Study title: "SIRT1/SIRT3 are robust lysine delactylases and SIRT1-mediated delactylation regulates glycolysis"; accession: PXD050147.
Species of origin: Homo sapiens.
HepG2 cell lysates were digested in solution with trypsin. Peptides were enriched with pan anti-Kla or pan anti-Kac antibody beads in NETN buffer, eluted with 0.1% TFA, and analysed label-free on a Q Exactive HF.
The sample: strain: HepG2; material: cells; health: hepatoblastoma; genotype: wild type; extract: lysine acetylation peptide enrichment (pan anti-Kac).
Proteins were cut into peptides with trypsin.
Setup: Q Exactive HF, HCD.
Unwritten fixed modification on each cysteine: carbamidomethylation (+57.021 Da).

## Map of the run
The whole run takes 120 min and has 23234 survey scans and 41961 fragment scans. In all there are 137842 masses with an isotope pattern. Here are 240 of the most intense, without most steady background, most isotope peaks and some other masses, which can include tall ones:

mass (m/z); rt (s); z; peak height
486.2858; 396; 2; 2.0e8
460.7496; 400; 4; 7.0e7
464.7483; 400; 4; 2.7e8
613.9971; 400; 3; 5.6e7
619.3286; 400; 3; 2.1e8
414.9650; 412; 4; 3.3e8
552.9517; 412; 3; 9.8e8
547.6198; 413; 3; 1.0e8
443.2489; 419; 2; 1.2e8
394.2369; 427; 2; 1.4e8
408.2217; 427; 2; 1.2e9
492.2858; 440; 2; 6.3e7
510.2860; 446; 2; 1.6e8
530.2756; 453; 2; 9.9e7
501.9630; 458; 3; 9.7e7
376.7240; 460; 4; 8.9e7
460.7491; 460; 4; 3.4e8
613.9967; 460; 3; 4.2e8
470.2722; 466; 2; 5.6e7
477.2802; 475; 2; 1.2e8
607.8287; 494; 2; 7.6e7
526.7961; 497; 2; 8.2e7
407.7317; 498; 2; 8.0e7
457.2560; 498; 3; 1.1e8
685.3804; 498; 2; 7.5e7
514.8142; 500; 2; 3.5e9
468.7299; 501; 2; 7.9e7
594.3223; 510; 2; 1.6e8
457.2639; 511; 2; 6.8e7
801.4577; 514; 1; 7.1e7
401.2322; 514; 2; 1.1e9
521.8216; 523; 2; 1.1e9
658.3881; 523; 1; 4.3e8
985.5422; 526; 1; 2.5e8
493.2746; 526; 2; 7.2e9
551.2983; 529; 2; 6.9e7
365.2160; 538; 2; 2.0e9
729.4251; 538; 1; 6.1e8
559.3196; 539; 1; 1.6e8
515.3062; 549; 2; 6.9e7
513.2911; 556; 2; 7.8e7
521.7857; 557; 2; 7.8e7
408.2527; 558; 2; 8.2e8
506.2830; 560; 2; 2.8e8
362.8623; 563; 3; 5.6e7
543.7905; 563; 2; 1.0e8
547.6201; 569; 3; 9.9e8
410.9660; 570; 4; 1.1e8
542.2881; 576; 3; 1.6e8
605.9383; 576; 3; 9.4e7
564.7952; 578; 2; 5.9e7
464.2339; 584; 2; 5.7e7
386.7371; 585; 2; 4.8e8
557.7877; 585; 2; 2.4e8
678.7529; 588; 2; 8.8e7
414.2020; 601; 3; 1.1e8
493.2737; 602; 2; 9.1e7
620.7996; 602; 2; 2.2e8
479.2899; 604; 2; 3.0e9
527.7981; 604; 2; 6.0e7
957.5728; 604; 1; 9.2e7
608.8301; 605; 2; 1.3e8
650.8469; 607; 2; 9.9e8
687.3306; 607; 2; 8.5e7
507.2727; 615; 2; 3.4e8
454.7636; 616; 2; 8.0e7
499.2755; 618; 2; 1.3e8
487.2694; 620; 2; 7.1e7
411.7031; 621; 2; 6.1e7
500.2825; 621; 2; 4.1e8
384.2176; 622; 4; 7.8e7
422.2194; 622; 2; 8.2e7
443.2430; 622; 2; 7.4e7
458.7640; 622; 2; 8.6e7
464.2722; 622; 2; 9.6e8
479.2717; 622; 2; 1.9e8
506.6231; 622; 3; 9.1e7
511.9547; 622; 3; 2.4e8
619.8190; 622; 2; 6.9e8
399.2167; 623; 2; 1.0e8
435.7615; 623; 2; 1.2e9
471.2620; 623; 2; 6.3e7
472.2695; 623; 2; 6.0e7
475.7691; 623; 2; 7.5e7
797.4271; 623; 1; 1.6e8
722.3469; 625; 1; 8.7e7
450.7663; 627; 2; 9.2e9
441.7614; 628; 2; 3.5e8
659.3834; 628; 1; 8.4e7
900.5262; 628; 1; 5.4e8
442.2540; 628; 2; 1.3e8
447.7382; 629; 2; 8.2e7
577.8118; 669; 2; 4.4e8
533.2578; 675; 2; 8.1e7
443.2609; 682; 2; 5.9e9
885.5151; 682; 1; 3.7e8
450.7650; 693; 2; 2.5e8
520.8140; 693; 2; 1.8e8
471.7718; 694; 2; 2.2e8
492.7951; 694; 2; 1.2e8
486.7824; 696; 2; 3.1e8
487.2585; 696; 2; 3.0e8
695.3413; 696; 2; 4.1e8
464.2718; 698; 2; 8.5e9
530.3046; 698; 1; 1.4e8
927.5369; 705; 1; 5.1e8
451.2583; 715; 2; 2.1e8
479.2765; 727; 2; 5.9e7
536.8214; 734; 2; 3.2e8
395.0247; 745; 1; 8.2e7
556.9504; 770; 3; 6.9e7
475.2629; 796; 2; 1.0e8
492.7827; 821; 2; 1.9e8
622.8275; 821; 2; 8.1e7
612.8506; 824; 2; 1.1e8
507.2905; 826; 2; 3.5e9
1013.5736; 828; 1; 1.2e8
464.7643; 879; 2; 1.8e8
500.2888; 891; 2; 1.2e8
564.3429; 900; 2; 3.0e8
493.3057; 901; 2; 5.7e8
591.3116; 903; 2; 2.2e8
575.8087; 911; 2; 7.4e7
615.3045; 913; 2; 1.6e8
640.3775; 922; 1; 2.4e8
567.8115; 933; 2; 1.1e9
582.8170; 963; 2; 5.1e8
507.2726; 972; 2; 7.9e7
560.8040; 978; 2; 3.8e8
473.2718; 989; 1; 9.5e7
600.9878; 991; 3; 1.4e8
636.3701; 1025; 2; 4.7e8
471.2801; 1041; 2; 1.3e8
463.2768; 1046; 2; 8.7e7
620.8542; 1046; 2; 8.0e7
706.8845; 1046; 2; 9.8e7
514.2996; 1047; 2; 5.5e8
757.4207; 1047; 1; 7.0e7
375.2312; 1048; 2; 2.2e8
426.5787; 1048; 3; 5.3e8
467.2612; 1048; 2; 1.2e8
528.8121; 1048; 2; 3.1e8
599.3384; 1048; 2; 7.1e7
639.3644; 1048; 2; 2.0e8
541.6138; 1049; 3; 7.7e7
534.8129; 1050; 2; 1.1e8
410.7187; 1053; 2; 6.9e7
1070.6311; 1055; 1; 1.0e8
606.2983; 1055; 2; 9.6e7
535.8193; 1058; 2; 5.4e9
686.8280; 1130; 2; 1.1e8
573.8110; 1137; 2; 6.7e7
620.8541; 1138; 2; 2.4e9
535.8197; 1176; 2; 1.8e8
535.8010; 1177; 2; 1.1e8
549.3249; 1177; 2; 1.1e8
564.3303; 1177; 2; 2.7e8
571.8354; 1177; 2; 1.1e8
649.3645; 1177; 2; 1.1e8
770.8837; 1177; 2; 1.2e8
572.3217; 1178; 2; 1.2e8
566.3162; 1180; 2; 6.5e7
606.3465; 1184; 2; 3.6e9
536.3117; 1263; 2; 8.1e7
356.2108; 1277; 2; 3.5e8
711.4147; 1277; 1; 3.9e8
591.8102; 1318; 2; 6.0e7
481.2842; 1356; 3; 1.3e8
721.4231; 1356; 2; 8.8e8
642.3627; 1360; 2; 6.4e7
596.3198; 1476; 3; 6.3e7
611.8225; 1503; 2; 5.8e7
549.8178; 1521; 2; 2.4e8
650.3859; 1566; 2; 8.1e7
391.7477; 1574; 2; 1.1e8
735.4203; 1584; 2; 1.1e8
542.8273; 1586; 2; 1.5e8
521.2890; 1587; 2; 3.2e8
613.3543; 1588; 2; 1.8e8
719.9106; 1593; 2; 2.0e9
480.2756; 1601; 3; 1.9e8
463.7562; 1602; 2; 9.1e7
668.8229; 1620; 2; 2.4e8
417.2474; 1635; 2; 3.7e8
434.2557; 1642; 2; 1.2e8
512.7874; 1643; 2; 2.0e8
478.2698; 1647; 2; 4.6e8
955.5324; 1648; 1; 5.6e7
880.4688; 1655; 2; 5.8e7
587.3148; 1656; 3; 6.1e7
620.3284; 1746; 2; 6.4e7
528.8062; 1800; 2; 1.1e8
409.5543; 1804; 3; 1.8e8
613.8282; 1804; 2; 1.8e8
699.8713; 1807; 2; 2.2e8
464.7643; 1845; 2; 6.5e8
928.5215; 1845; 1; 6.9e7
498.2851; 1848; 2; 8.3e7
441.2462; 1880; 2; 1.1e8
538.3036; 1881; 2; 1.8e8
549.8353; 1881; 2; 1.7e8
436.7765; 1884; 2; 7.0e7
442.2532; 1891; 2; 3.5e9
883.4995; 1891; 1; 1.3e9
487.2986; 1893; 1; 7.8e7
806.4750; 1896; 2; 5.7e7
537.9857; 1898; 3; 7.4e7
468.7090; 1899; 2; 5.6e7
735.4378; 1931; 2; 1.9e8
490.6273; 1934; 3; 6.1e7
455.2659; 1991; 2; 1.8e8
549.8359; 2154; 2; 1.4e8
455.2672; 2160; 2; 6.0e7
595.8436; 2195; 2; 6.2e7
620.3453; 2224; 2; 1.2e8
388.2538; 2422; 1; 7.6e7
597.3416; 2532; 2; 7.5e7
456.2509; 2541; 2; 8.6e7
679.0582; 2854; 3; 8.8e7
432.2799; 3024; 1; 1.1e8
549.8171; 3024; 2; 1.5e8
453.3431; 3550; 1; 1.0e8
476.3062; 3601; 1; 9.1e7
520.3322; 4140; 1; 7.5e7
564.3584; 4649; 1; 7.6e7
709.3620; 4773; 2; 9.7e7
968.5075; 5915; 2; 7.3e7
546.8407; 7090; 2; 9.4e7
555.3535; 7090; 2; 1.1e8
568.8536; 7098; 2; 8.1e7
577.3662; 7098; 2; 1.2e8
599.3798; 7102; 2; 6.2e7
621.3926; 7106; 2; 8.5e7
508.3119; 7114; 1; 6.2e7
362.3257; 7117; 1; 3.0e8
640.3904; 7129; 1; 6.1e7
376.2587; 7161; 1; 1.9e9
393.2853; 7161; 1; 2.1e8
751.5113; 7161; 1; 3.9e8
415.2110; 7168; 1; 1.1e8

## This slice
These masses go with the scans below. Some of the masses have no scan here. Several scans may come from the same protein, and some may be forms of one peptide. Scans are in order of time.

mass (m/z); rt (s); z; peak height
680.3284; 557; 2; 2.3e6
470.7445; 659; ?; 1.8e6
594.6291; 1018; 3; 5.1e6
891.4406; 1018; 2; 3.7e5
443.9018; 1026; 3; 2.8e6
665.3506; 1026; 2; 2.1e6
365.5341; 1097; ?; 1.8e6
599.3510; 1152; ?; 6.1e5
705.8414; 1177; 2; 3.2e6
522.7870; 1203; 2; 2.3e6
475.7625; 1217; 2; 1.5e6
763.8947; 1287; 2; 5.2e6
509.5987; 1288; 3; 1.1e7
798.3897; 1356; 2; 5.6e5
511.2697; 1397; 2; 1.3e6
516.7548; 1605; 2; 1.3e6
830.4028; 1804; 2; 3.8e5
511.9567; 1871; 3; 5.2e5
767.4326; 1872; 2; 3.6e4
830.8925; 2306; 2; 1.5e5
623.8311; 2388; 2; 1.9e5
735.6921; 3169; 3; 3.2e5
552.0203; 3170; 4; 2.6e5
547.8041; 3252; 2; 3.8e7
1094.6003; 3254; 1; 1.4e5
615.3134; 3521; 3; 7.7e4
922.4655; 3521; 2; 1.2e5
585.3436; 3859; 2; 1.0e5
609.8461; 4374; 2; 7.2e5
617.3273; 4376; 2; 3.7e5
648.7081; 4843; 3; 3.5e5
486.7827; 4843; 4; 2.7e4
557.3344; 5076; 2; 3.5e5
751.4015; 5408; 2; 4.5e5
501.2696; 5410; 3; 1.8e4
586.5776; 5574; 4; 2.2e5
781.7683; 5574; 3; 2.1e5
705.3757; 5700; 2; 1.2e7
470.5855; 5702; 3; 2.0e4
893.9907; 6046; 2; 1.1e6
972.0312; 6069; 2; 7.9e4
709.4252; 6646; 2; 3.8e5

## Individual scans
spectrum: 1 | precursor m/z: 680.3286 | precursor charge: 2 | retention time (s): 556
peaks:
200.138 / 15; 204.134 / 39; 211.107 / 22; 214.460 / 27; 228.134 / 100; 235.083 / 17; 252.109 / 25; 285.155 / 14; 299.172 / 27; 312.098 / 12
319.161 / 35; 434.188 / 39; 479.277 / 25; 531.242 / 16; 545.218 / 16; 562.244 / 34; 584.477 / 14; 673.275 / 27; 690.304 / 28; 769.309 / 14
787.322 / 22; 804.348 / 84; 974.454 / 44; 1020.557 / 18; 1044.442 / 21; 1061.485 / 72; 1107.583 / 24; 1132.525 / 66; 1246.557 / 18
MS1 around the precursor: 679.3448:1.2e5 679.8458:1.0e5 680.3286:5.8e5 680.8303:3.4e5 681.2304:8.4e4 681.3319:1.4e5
ID: INASK(+42.01)NQQDDGK (0.99)
Source protein: Heterogeneous nuclear ribonucleoprotein D-like (HNRNPDL, O14979)
Peak labels:
  200.138 a2
  204.134 y2
  211.107 b2-NH3
  228.134 b2
  285.155 K(+42.01)N internal
  299.172 b3
  319.161 y3
  434.188 y4
  531.242 y9 2+
  545.218 y5-NH3
  562.244 y5
  673.275 y6-NH3
  690.304 y6
  787.322 y7-NH3
  804.348 y7
  974.454 y8
  1061.485 y9
  1132.525 y10
  1246.557 y11

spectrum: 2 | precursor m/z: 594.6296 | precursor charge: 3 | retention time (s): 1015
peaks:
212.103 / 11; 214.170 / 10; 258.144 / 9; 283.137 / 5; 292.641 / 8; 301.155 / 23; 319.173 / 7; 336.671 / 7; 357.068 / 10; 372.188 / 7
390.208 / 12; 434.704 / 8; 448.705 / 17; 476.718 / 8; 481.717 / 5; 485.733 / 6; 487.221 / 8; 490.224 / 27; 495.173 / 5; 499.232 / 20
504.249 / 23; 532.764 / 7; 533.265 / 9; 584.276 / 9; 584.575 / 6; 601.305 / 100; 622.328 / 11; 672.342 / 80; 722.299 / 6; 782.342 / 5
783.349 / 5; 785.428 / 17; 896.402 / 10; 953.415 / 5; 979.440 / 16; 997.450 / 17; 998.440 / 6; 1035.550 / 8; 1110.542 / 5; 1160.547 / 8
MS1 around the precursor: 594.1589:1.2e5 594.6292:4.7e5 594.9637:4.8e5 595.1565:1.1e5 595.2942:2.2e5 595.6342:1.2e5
ID: K(+42.01)SNIHCNTIAPNAGSR (0.98)
Source protein: Peroxisomal multifunctional enzyme type 2 (HSD17B4, P51659)
Peak labels:
  212.103 PN internal
  258.144 b2
  283.137 APN internal
  292.641 y6-NH3 2+
  301.155 y6 2+
  319.173 y3
  336.671 y7 2+
  372.188 b3
  390.208 y4
  448.705 b7 2+
  487.221 y5-NH3
  490.224 b8-H2O 2+
  499.232 b8 2+
  504.249 y5
  584.276 y6-NH3
  601.305 y6
  622.328 b5
  672.342 y7
  785.428 y8
  896.402 b7
  979.440 b8-H2O
  997.450 b8
  1110.542 b9
  1160.547 y11

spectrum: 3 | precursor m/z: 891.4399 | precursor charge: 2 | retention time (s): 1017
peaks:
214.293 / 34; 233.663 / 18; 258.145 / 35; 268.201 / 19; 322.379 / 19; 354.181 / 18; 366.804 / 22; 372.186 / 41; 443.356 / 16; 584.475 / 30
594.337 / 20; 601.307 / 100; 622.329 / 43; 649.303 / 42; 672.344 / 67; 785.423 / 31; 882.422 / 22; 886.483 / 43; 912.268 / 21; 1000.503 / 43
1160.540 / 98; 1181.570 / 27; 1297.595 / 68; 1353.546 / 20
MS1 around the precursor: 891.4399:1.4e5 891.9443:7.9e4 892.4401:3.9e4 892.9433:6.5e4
The same neutral mass as scan 2, in a different charge state and at about the same time. The peaks in common include that scan's b2, b3, b5, y6, y7, y8 and y11.
ID: K(+42.01)SNIHCNTIAPNAGSR (0.98)
Source protein: Peroxisomal multifunctional enzyme type 2 (HSD17B4, P51659)
Peak labels:
  258.145 b2
  354.181 b3-H2O
  372.186 b3
  594.337 a5
  601.307 y6
  622.329 b5
  649.303 y12 2+
  672.344 y7
  785.423 y8
  882.422 p-H2O 2+
  886.483 y9
  1000.503 y10
  1160.540 y11
  1181.570 b10
  1297.595 y12

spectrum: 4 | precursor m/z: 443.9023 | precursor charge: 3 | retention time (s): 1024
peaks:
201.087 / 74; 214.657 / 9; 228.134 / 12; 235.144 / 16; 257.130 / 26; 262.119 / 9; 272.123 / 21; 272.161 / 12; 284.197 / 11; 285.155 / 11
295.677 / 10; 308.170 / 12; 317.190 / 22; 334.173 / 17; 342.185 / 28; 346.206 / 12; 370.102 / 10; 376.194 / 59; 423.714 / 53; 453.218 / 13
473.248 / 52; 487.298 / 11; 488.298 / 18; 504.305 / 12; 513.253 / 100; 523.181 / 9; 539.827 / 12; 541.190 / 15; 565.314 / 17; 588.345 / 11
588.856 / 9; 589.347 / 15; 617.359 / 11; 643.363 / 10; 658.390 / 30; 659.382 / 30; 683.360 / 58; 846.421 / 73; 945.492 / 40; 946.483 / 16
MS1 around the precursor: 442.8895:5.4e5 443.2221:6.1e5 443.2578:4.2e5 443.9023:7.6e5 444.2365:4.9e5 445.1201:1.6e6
ID: AEAIVYK(+42.01)HGSGR (0.99)
Source protein: Small ribosomal subunit protein uS9m (MRPS9, P82933)
Peak labels:
  201.087 b2
  257.130 y5 2+
  272.123 b3
  284.197 AIV internal
  308.170 K(+42.01)H internal
  334.173 YK(+42.01) internal
  342.185 y6 2+
  376.194 y4
  423.714 y7 2+
  473.248 y8 2+
  513.253 y5
  565.314 y10 2+
  683.360 y6
  846.421 y7
  945.492 y8

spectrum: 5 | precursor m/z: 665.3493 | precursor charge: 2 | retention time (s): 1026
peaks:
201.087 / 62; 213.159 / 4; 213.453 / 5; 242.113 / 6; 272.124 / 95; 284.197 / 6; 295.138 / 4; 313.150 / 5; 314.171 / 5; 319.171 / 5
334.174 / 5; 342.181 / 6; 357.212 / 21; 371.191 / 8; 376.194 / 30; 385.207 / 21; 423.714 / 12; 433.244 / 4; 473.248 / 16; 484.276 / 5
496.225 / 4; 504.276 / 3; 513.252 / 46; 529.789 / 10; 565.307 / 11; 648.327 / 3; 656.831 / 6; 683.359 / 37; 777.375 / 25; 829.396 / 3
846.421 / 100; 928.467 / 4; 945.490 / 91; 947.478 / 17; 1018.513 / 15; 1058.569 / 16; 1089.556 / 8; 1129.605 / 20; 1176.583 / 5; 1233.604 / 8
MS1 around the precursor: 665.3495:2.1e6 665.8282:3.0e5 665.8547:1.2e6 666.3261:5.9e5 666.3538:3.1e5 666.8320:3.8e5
The same neutral mass as scan 4, in a different charge state and at about the same time. The peaks in common include scan 4's y5, y6, y6 2+, y7, y7 2+, y8, y8 2+ and y10 2+.
ID: AEAIVYK(+42.01)HGSGR (0.99)
Source protein: Small ribosomal subunit protein uS9m (MRPS9, P82933)
Peak labels:
  201.087 b2
  213.159 IV internal
  272.124 b3
  284.197 AIV internal
  314.171 EAI internal
  319.171 y3
  334.174 YK(+42.01) internal
  342.181 y6 2+
  357.212 a4
  376.194 y4
  385.207 b4
  423.714 y7 2+
  433.244 VYK(+42.01) internal
  473.248 y8 2+
  484.276 b5
  496.225 y5-NH3
  513.252 y5
  529.789 y9 2+
  565.307 y10 2+
  656.831 p-NH3 2+
  683.359 y6
  829.396 y7-NH3
  846.421 y7
  928.467 y8-NH3
  945.490 y8
  1058.569 y9
  1129.605 y10

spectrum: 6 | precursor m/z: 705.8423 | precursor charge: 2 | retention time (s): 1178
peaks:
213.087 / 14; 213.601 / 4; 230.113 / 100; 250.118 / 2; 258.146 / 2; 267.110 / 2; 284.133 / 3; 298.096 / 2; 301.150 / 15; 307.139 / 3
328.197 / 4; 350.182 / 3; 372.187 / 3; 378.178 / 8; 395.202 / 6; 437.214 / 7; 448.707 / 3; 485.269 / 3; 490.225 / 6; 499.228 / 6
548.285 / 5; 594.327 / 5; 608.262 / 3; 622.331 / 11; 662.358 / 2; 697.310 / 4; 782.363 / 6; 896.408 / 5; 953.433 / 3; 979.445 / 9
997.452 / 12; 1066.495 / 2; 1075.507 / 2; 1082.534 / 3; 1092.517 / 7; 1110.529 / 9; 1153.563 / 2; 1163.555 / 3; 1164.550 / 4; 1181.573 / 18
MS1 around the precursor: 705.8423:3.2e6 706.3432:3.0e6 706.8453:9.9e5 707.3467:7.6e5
Relative to scan 3, the neutral mass is about 371.20 Da lighter. Shared peaks include scan 3's b2, b3, b5 and b10. Shifted by that mass: that scan's y6 to 230.113 (y2 here), y7 to 301.150 (y3 here).
ID: K(+42.01)SNIHCNTIAPN (0.99)
Source protein: Peroxisomal multifunctional enzyme type 2 (HSD17B4, P51659)
Peak labels:
  213.087 y2-NH3
  230.113 y2
  258.146 b2
  298.096 HC internal
  301.150 y3
  372.187 b3
  448.707 b7 2+
  485.269 b4
  490.225 b8-H2O 2+
  499.228 b8 2+
  622.331 b5
  782.363 b6
  896.408 b7
  979.445 b8-H2O
  997.452 b8
  1082.534 a9
  1092.517 b9-H2O
  1110.529 b9
  1153.563 y10
  1163.555 b10-H2O
  1164.550 b10-NH3
  1181.573 b10

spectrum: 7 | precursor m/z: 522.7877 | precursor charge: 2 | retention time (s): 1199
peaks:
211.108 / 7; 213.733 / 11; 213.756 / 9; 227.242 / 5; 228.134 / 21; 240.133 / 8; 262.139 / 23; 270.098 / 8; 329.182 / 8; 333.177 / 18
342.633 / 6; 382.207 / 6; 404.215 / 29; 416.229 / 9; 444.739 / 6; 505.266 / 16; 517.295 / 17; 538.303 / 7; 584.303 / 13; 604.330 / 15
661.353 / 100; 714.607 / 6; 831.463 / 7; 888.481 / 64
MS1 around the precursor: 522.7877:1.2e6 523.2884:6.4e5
ID: GVGK(+42.01)GSLAADK (0.99)
Source protein: Peroxisomal multifunctional enzyme type 2 (HSD17B4, P51659)
Peak labels:
  228.134 GK(+42.01) internal
  262.139 y2
  329.182 GSLA internal
  333.177 y3
  404.215 y4
  416.229 y8 2+
  444.739 y9 2+
  517.295 y5
  604.330 y6
  661.353 y7
  831.463 y8
  888.481 y9

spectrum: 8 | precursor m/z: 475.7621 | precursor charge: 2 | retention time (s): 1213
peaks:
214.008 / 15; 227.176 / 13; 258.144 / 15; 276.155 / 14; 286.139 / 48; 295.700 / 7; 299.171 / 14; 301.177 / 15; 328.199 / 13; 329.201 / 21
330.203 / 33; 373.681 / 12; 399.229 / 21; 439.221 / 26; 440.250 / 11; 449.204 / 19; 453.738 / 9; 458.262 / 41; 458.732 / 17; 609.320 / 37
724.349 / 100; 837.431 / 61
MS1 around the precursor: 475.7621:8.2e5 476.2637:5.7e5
ID: IIDK(+42.01)YEK (0.99)
Source protein: Nucleolar complex protein 3 homolog (NOC3L, Q8WTT2)
Peak labels:
  227.176 b2
  258.144 y2-H2O
  276.155 y2
  286.139 DK(+42.01) internal
  439.221 y3
  449.204 DK(+42.01)Y internal
  609.320 y4
  724.349 y5
  837.431 y6

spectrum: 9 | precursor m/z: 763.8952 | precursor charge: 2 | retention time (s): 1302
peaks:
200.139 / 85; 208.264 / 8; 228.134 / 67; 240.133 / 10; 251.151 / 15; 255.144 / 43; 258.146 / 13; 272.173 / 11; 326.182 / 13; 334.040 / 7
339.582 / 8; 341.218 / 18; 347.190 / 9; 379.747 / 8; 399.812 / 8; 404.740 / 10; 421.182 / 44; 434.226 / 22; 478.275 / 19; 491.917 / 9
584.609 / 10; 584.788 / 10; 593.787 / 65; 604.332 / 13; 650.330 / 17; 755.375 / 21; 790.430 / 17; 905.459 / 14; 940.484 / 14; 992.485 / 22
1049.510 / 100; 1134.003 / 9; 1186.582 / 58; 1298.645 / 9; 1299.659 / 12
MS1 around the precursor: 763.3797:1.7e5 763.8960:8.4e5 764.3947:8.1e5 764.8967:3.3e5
ID: NIIHGSDSVK(+42.01)SAEK (0.99)
Source protein: Nucleoside diphosphate kinase B (NME2, P22392) (or a close relative)
Peak labels:
  200.139 a2
  228.134 b2
  251.151 IH internal
  258.146 y2-H2O
  341.218 b3
  347.190 y3
  434.226 y4
  478.275 b4
  584.788 y11-H2O 2+
  593.787 y11 2+
  604.332 y5
  650.330 y12 2+
  755.375 p-NH3 2+
  790.430 y7
  905.459 y8
  992.485 y9
  1049.510 y10
  1186.582 y11
  1299.659 y12

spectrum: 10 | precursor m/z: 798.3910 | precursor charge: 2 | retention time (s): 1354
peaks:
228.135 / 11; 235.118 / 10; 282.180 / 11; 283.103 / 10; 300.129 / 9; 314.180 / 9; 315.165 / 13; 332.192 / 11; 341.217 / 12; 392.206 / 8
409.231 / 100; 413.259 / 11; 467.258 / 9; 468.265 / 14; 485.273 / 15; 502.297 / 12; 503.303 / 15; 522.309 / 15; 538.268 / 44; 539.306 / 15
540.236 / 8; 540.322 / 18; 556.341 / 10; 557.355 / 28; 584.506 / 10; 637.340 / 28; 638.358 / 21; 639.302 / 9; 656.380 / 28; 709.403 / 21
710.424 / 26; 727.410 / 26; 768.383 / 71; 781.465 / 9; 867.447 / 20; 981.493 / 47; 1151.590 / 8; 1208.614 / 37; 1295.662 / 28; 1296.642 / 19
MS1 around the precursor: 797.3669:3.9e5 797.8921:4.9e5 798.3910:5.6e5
ID: GNQSGK(+42.01)NVMVEPHR at M+1 (0.99)
Source protein: rRNA 2'-O-methyltransferase fibrillarin (FBL, P22087)
Peak labels:
  228.135 GK(+42.01) internal
  235.118 PH internal
  283.103 b3-NH3
  300.129 b3
  315.165 SGK(+42.01) internal
  392.206 y3-NH3
  409.231 y3
  538.268 y4
  637.340 y5
  768.383 y6
  867.447 y7
  981.493 y8
  1151.590 y9
  1208.614 y10
  1295.662 y11

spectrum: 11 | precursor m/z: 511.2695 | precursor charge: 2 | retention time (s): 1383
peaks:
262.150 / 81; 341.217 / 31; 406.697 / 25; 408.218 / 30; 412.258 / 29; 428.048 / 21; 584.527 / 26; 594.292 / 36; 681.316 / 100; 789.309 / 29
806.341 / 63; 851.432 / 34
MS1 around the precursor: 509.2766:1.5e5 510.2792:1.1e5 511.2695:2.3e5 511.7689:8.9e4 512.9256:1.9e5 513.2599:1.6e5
ID: GLK(+42.01)SGENFK (0.99)
Source protein: Electron transfer flavoprotein subunit alpha, mitochondrial (ETFA, P13804)
Peak labels:
  341.217 b3
  408.218 y3
  594.292 y5
  681.316 y6
  851.432 y7

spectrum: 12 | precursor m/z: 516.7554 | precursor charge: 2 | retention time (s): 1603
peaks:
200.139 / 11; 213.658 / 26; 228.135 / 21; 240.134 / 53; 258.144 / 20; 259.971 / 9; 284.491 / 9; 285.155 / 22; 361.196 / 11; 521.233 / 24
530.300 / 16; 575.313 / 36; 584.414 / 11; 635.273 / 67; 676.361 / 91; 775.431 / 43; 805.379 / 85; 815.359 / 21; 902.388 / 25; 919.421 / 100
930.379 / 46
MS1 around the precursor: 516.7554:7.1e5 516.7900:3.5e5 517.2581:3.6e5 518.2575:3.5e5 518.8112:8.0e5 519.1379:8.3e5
ID: INK(+42.01)NCWR (0.99)
Source protein: RNA-splicing ligase RtcB homolog (RTCB, Q9Y3I0)
Peak labels:
  200.139 a2
  228.135 b2
  285.155 NK(+42.01) internal
  361.196 y2
  521.233 y3
  635.273 y4
  805.379 y5
  902.388 y6-NH3
  919.421 y6

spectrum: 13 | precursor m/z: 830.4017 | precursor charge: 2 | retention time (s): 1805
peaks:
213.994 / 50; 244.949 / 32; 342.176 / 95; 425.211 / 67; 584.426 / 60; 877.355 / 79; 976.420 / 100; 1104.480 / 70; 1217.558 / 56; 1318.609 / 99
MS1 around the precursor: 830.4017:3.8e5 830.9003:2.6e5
ID: NGK(+42.01)TIQVDNTDAEGR (0.90)
Source protein: Cytosol aminopeptidase (LAP3, P28838)
Peak labels:
  342.176 b3
  425.211 b4-H2O
  877.355 y8
  976.420 y9
  1104.480 y10
  1217.558 y11
  1318.609 y12

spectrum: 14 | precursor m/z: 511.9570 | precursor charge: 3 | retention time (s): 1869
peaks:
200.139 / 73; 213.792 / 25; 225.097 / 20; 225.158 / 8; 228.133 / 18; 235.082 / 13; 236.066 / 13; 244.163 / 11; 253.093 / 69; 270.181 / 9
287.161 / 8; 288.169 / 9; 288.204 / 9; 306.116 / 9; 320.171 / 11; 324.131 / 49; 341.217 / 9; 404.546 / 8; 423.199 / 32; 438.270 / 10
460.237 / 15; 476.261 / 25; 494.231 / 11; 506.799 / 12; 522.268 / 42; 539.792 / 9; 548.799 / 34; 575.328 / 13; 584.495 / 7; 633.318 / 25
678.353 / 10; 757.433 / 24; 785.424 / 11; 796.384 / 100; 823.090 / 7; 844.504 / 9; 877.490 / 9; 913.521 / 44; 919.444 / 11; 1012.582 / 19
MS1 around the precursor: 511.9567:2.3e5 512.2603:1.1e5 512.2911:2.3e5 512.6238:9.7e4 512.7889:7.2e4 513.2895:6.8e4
ID: DHAVVVGVYRPPPK (0.99)
Source protein: rRNA 2'-O-methyltransferase fibrillarin (FBL, P22087)
Peak labels:
  225.097 a2
  235.082 b2-H2O
  244.163 y2
  253.093 b2
  270.181 AVV internal
  306.116 b3-H2O
  320.171 YR internal
  324.131 b3
  341.217 y3
  423.199 b4
  438.270 y4
  476.261 GVYR internal
  506.799 y9 2+
  522.268 b5
  539.792 b10-H2O 2+
  548.799 b10 2+
  678.353 b7
  757.433 y6
  913.521 y8
  1012.582 y9

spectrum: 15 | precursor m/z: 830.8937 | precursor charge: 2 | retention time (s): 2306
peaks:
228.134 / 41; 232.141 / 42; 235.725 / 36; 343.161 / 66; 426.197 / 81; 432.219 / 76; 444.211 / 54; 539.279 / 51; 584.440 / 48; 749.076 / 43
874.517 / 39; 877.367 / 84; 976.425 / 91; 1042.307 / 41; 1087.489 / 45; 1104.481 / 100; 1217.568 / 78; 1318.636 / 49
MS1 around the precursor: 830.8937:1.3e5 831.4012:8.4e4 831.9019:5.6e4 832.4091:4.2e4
Relative to scan 13, this peptide measures about 0.98 Da heavier. Recurring here: scan 13's y8, y9, y10, y11 and y12. Shifted by that mass: scan 13's b3 to 343.161.
ID: N(+0.98)GK(+42.01)TIQVDNTDAEGR (0.90)
Source protein: Cytosol aminopeptidase (LAP3, P28838)
Peak labels:
  228.134 GK(+42.01) internal
  232.141 y2
  343.161 b3
  426.197 b4-H2O
  432.219 y4
  444.211 b4
  539.279 b5-H2O
  877.367 y8
  976.425 y9
  1104.481 y10
  1217.568 y11
  1318.636 y12

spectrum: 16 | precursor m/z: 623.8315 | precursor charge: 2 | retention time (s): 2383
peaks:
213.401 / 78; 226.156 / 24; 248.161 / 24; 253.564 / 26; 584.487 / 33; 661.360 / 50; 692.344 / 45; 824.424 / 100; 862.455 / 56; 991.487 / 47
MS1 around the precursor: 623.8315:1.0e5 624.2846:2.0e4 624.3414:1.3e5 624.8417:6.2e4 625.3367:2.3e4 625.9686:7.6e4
ID: AALEK(+42.01)SLEDTK (0.90)
Source protein: Keratin, type I cytoskeletal 9 (KRT9, P35527) (or a close relative), a common contaminant
Peak labels:
  248.161 y2
  692.344 y6
  862.455 y7
  991.487 y8

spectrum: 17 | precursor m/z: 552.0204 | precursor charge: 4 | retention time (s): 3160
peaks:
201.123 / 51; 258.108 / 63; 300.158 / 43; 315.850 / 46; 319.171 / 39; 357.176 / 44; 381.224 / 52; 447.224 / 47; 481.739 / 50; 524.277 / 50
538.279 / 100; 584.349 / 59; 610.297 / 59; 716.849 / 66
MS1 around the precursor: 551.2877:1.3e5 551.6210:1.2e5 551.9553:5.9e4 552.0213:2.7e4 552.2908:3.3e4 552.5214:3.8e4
ID: HLK(+42.01)STHSELLEDYYQSGR (0.90)
Source protein: ATP-binding cassette sub-family D member 3 (ABCD3, P28288)
Peak labels:
  319.171 y3
  447.224 y4
  481.739 b8 2+
  538.279 b9 2+
  610.297 y5
  716.849 b12 2+

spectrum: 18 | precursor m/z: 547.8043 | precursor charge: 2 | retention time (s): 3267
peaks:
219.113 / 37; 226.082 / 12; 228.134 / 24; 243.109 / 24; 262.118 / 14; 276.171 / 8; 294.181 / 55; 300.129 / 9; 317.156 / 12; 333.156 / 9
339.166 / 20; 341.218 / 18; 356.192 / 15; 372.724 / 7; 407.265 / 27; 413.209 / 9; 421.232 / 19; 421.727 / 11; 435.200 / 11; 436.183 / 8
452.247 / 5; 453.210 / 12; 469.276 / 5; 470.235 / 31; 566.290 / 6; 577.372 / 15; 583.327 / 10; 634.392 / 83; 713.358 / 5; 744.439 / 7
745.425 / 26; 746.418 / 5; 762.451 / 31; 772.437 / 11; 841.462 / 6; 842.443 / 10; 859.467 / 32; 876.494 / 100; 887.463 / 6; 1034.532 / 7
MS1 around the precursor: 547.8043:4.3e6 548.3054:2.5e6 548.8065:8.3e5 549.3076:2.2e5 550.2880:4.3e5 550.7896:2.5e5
ID: AFNQGK(+42.01)IFK (0.99)
Source protein: Elongation factor 1-gamma (EEF1G, P26641)
Peak labels:
  219.113 b2
  228.134 GK(+42.01) internal
  243.109 NQ internal
  262.118 FN internal
  276.171 y2-H2O
  294.181 y2
  300.129 NQG internal
  333.156 b3
  341.218 GK(+42.01)I internal
  356.192 QGK(+42.01) internal
  407.265 y3
  469.276 QGK(+42.01)I internal
  470.235 NQGK(+42.01) internal
  577.372 y4
  634.392 y5
  745.425 y6-NH3
  762.451 y6
  859.467 y7-NH3
  876.494 y7

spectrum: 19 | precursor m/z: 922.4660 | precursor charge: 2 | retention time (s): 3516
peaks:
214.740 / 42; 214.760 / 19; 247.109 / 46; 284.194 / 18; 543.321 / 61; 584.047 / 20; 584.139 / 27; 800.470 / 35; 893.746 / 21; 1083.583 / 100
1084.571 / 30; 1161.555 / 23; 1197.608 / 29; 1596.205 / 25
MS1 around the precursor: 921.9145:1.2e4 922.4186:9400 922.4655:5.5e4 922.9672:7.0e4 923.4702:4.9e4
ID: VM(+15.99)LGETNPADSK(+42.01)PGTIR (0.90)
Source protein: Nucleoside diphosphate kinase B (NME2, P22392) (or a close relative)
Peak labels:
  247.109 b2
  543.321 y5
  800.470 y7
  1083.583 y10
  1197.608 y11

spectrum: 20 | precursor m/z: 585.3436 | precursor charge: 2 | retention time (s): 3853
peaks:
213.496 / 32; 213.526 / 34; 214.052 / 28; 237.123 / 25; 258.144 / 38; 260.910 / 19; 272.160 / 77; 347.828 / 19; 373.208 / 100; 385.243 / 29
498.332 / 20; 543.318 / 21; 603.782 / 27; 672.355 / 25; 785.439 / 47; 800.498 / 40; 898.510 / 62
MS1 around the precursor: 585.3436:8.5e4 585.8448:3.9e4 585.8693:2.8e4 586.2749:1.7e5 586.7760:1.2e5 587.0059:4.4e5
ID: TK(+42.01)LIEGLPEK (0.98)
Source protein: Large ribosomal subunit protein mL37 (MRPL37, Q9BZE1)
Peak labels:
  258.144 y2-H2O
  272.160 b2
  373.208 y3
  385.243 b3
  498.332 b4
  543.318 y5
  672.355 y6
  785.439 y7

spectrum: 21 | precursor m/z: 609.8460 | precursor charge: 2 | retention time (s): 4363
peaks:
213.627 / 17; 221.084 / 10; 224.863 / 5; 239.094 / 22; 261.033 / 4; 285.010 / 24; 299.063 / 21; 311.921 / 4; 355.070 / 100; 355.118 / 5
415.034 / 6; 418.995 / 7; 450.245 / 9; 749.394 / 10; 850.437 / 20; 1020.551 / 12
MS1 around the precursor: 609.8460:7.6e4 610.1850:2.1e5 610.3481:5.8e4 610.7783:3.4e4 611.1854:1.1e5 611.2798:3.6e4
ID: VVK(+42.01)TALDAFGR (0.90)
Source protein: Peroxisomal multifunctional enzyme type 2 (HSD17B4, P51659)
Peak labels:
  450.245 y4
  749.394 y7
  850.437 y8
  1020.551 y9

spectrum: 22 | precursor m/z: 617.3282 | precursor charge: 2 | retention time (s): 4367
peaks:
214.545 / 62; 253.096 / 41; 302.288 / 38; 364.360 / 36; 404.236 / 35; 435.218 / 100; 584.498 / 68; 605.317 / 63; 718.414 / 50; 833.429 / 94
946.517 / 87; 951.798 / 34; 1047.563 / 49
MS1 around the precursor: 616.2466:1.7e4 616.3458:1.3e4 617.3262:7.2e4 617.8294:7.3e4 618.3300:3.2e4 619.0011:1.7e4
ID: WTIDLK(+42.01)SGSGK (0.99)
Source protein: Peroxisomal multifunctional enzyme type 2 (HSD17B4, P51659)
Peak labels:
  435.218 y5
  605.317 y6
  718.414 y7
  833.429 y8
  946.517 y9
  1047.563 y10

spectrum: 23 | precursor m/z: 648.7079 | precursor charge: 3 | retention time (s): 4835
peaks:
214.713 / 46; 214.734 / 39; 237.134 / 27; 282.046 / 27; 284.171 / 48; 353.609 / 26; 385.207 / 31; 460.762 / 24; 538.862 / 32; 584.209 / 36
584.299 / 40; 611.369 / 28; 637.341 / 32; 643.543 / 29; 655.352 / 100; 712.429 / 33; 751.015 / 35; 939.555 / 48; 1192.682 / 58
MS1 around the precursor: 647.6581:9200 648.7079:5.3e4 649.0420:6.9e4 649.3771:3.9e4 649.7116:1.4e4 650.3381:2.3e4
ID: HVFLTGPPGVGK(+42.01)TTLIHK (0.90)
Source protein: Cancer-related nucleoside-triphosphatase (NTPCR, Q9BSD7)
Peak labels:
  237.134 b2
  284.171 y2
  637.341 b6-H2O
  655.352 b6
  712.429 y6
  939.555 y8
  1192.682 y11

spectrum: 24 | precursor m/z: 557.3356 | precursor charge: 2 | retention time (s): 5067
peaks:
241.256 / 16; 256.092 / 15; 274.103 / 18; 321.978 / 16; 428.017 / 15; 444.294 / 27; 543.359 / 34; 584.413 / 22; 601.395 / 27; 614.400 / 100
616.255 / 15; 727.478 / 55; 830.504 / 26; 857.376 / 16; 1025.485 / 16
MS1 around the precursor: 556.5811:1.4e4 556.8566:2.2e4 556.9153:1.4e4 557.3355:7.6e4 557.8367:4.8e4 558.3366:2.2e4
ID: ADSLLAVVK(+42.01)R (0.99)
Source protein: Scaffold attachment factor B1 (SAFB, Q15424) (or a close relative)
Peak labels:
  256.092 b3-H2O
  274.103 b3
  444.294 y3
  543.359 y4
  614.400 y5
  727.478 y6

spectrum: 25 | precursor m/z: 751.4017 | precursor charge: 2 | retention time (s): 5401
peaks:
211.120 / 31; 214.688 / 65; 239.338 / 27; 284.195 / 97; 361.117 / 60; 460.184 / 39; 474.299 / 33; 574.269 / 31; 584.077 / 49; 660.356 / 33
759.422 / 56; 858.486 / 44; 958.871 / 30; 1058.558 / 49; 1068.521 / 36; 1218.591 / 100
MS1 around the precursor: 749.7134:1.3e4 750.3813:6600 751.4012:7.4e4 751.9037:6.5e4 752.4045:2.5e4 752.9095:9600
ID: LK(+42.01)CEAVVADVLDK (0.99)
Source protein: Peroxisomal multifunctional enzyme type 2 (HSD17B4, P51659)
Peak labels:
  284.195 b2
  361.117 CEA internal
  460.184 K(+42.01)CE internal
  474.299 y4
  660.356 y6
  759.422 y7
  858.486 y8
  1058.558 y10
  1218.591 y11

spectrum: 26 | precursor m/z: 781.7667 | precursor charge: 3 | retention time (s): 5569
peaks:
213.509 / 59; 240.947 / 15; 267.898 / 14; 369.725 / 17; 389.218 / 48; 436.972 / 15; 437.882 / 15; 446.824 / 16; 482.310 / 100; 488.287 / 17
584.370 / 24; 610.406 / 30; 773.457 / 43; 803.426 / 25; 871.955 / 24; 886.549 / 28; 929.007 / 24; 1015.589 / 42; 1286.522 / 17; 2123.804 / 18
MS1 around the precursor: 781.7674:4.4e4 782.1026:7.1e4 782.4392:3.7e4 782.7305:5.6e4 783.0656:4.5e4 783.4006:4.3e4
ID: FAK(+42.01)VLHGEQYLELYKPLPR (0.99)
Source protein: Peroxisomal multifunctional enzyme type 2 (HSD17B4, P51659)
Peak labels:
  369.725 b6 2+
  389.218 b3
  482.310 y4
  488.287 b4
  610.406 y5
  773.457 y6
  803.426 y13 2+
  871.955 y14 2+
  886.549 y7
  1015.589 y8

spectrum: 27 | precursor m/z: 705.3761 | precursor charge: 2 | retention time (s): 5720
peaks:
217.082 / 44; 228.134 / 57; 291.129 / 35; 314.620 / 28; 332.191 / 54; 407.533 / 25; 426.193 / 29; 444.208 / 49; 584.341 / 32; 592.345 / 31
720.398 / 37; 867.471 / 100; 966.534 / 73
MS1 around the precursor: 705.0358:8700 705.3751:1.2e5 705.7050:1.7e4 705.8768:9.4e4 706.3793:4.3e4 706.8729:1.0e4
ID: TDGK(+42.01)VFQFLNAK (0.99)
Source protein: Large ribosomal subunit protein eL24 (RPL24, P83731)
Peak labels:
  217.082 b2
  228.134 GK(+42.01) internal
  332.191 y3
  426.193 b4-H2O
  444.208 b4
  592.345 y5
  720.398 y6
  867.471 y7
  966.534 y8

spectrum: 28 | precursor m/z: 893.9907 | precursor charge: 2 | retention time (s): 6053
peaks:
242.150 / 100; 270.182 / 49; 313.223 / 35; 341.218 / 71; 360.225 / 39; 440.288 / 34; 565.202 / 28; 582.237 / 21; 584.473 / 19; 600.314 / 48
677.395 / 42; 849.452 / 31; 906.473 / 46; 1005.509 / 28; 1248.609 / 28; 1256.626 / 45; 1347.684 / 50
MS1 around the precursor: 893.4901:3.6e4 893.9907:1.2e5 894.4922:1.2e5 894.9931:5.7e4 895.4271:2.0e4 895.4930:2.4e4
ID: GALVVVNDLGGDFK(+42.01)GVGK (0.90)
Source protein: Peroxisomal multifunctional enzyme type 2 (HSD17B4, P51659)
Peak labels:
  242.150 b3
  313.223 a4
  341.218 b4
  360.225 y4
  440.288 b5
  677.395 y6
  849.452 y8
  906.473 y9
  1248.609 y12
  1347.684 y13

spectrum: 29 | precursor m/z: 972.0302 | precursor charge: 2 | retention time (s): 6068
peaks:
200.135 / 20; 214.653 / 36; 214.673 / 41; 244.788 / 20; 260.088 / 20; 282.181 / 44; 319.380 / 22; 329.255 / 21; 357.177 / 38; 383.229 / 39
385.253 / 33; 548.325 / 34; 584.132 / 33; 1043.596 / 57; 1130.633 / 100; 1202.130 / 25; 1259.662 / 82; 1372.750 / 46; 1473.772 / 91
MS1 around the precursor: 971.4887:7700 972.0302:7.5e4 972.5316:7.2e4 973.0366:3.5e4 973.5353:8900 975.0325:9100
ID: STPAITLESPDIK(+42.01)YPLR (0.99)
Source protein: NADH-cytochrome b5 reductase 3 (CYB5R3, P00387)
Peak labels:
  282.181 PAI internal
  357.177 b4
  383.229 TPAI internal
  385.253 y3
  548.325 y4
  1043.596 y8
  1130.633 y9
  1259.662 y10
  1372.750 y11
  1473.772 y12

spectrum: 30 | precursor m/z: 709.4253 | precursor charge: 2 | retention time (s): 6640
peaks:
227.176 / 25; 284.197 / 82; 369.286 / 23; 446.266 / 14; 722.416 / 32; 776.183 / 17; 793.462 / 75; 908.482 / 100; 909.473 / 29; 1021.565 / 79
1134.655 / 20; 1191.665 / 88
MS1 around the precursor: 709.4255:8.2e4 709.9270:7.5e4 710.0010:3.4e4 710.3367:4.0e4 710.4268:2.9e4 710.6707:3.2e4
ID: ILGLLDAYLK(+42.01)TR (0.99)
Source protein: Elongation factor 1-gamma (EEF1G, P26641)
Peak labels:
  227.176 b2
  284.197 b3
  446.266 y3
  722.416 y5
  793.462 y6
  908.482 y7
  1021.565 y8
  1134.655 y9
  1191.665 y10

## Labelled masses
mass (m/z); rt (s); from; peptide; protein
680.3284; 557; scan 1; INASK(+42.01)NQQDDGK; HNRNPDL
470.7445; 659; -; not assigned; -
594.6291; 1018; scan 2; K(+42.01)SNIHCNTIAPNAGSR; HSD17B4
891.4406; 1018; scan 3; K(+42.01)SNIHCNTIAPNAGSR; HSD17B4
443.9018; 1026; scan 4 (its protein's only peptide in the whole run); AEAIVYK(+42.01)HGSGR; MRPS9 (rests on one peptide)
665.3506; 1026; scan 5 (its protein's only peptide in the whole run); AEAIVYK(+42.01)HGSGR; MRPS9 (rests on one peptide)
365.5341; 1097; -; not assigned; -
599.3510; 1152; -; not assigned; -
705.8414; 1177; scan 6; K(+42.01)SNIHCNTIAPN; HSD17B4
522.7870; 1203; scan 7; GVGK(+42.01)GSLAADK; HSD17B4
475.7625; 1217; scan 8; IIDK(+42.01)YEK; NOC3L
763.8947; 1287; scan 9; NIIHGSDSVK(+42.01)SAEK; NME2 (or a close relative)
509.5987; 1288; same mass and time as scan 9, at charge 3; NIIHGSDSVK(+42.01)SAEK; NME2 (or a close relative)
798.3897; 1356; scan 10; GNQSGK(+42.01)NVMVEPHR at M+1; FBL
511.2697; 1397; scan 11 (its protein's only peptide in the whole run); GLK(+42.01)SGENFK; ETFA (rests on one peptide)
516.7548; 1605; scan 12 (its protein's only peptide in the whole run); INK(+42.01)NCWR; RTCB (rests on one peptide)
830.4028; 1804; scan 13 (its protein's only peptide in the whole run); NGK(+42.01)TIQVDNTDAEGR; LAP3 (rests on one peptide)
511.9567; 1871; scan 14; DHAVVVGVYRPPPK; FBL
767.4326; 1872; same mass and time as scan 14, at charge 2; DHAVVVGVYRPPPK; FBL
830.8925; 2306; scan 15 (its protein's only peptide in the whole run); N(+0.98)GK(+42.01)TIQVDNTDAEGR; LAP3 (rests on one peptide)
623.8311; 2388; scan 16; AALEK(+42.01)SLEDTK; KRT9 (or a close relative), a contaminant
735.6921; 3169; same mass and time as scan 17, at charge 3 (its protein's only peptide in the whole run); HLK(+42.01)STHSELLEDYYQSGR; ABCD3 (rests on one peptide)
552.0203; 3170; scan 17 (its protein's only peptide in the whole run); HLK(+42.01)STHSELLEDYYQSGR; ABCD3 (rests on one peptide)
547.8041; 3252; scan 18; AFNQGK(+42.01)IFK; EEF1G
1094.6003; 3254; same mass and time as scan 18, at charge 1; AFNQGK(+42.01)IFK; EEF1G
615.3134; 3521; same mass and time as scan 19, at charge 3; VM(+15.99)LGETNPADSK(+42.01)PGTIR; NME2 (or a close relative)
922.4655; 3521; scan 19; VM(+15.99)LGETNPADSK(+42.01)PGTIR; NME2 (or a close relative)
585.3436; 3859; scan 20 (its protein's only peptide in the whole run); TK(+42.01)LIEGLPEK; MRPL37 (rests on one peptide)
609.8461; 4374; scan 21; VVK(+42.01)TALDAFGR; HSD17B4
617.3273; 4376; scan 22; WTIDLK(+42.01)SGSGK; HSD17B4
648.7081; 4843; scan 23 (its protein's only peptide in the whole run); HVFLTGPPGVGK(+42.01)TTLIHK; NTPCR (rests on one peptide)
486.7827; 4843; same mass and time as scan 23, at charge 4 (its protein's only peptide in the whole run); HVFLTGPPGVGK(+42.01)TTLIHK; NTPCR (rests on one peptide)
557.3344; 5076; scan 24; ADSLLAVVK(+42.01)R; SAFB (or a close relative)
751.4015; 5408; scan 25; LK(+42.01)CEAVVADVLDK; HSD17B4
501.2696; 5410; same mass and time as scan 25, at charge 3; LK(+42.01)CEAVVADVLDK; HSD17B4
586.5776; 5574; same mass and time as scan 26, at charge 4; FAK(+42.01)VLHGEQYLELYKPLPR; HSD17B4
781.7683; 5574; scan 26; FAK(+42.01)VLHGEQYLELYKPLPR; HSD17B4
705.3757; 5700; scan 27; TDGK(+42.01)VFQFLNAK; RPL24
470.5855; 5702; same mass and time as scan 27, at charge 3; TDGK(+42.01)VFQFLNAK; RPL24
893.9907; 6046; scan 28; GALVVVNDLGGDFK(+42.01)GVGK; HSD17B4
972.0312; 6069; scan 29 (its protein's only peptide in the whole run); STPAITLESPDIK(+42.01)YPLR; CYB5R3 (rests on one peptide)
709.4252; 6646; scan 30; ILGLLDAYLK(+42.01)TR; EEF1G

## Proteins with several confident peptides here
- Scans 2, 3, 6, 7, 21, 22, 25, 26 and 28: 8 peptides of Peroxisomal multifunctional enzyme type 2 (HSD17B4, P51659). These scans cover residues 33-57, 82-92, 184-199, 401-419, 423-435 and 664-674 of its 736 residues.
- Scans 9 and 19: 2 peptides of Nucleoside diphosphate kinase B (NME2, P22392). These scans cover residues 89-105 and 115-128 of its 152 residues. Each could also come from a close relative.
- Scans 10 and 14: 2 peptides of rRNA 2'-O-methyltransferase fibrillarin (FBL, P22087). These scans cover residues 79-92 and 305-318 of its 321 residues.
- Scans 18 and 30: 2 peptides of Elongation factor 1-gamma (EEF1G, P26641). These scans cover residues 138-149 and 429-437 of its 437 residues.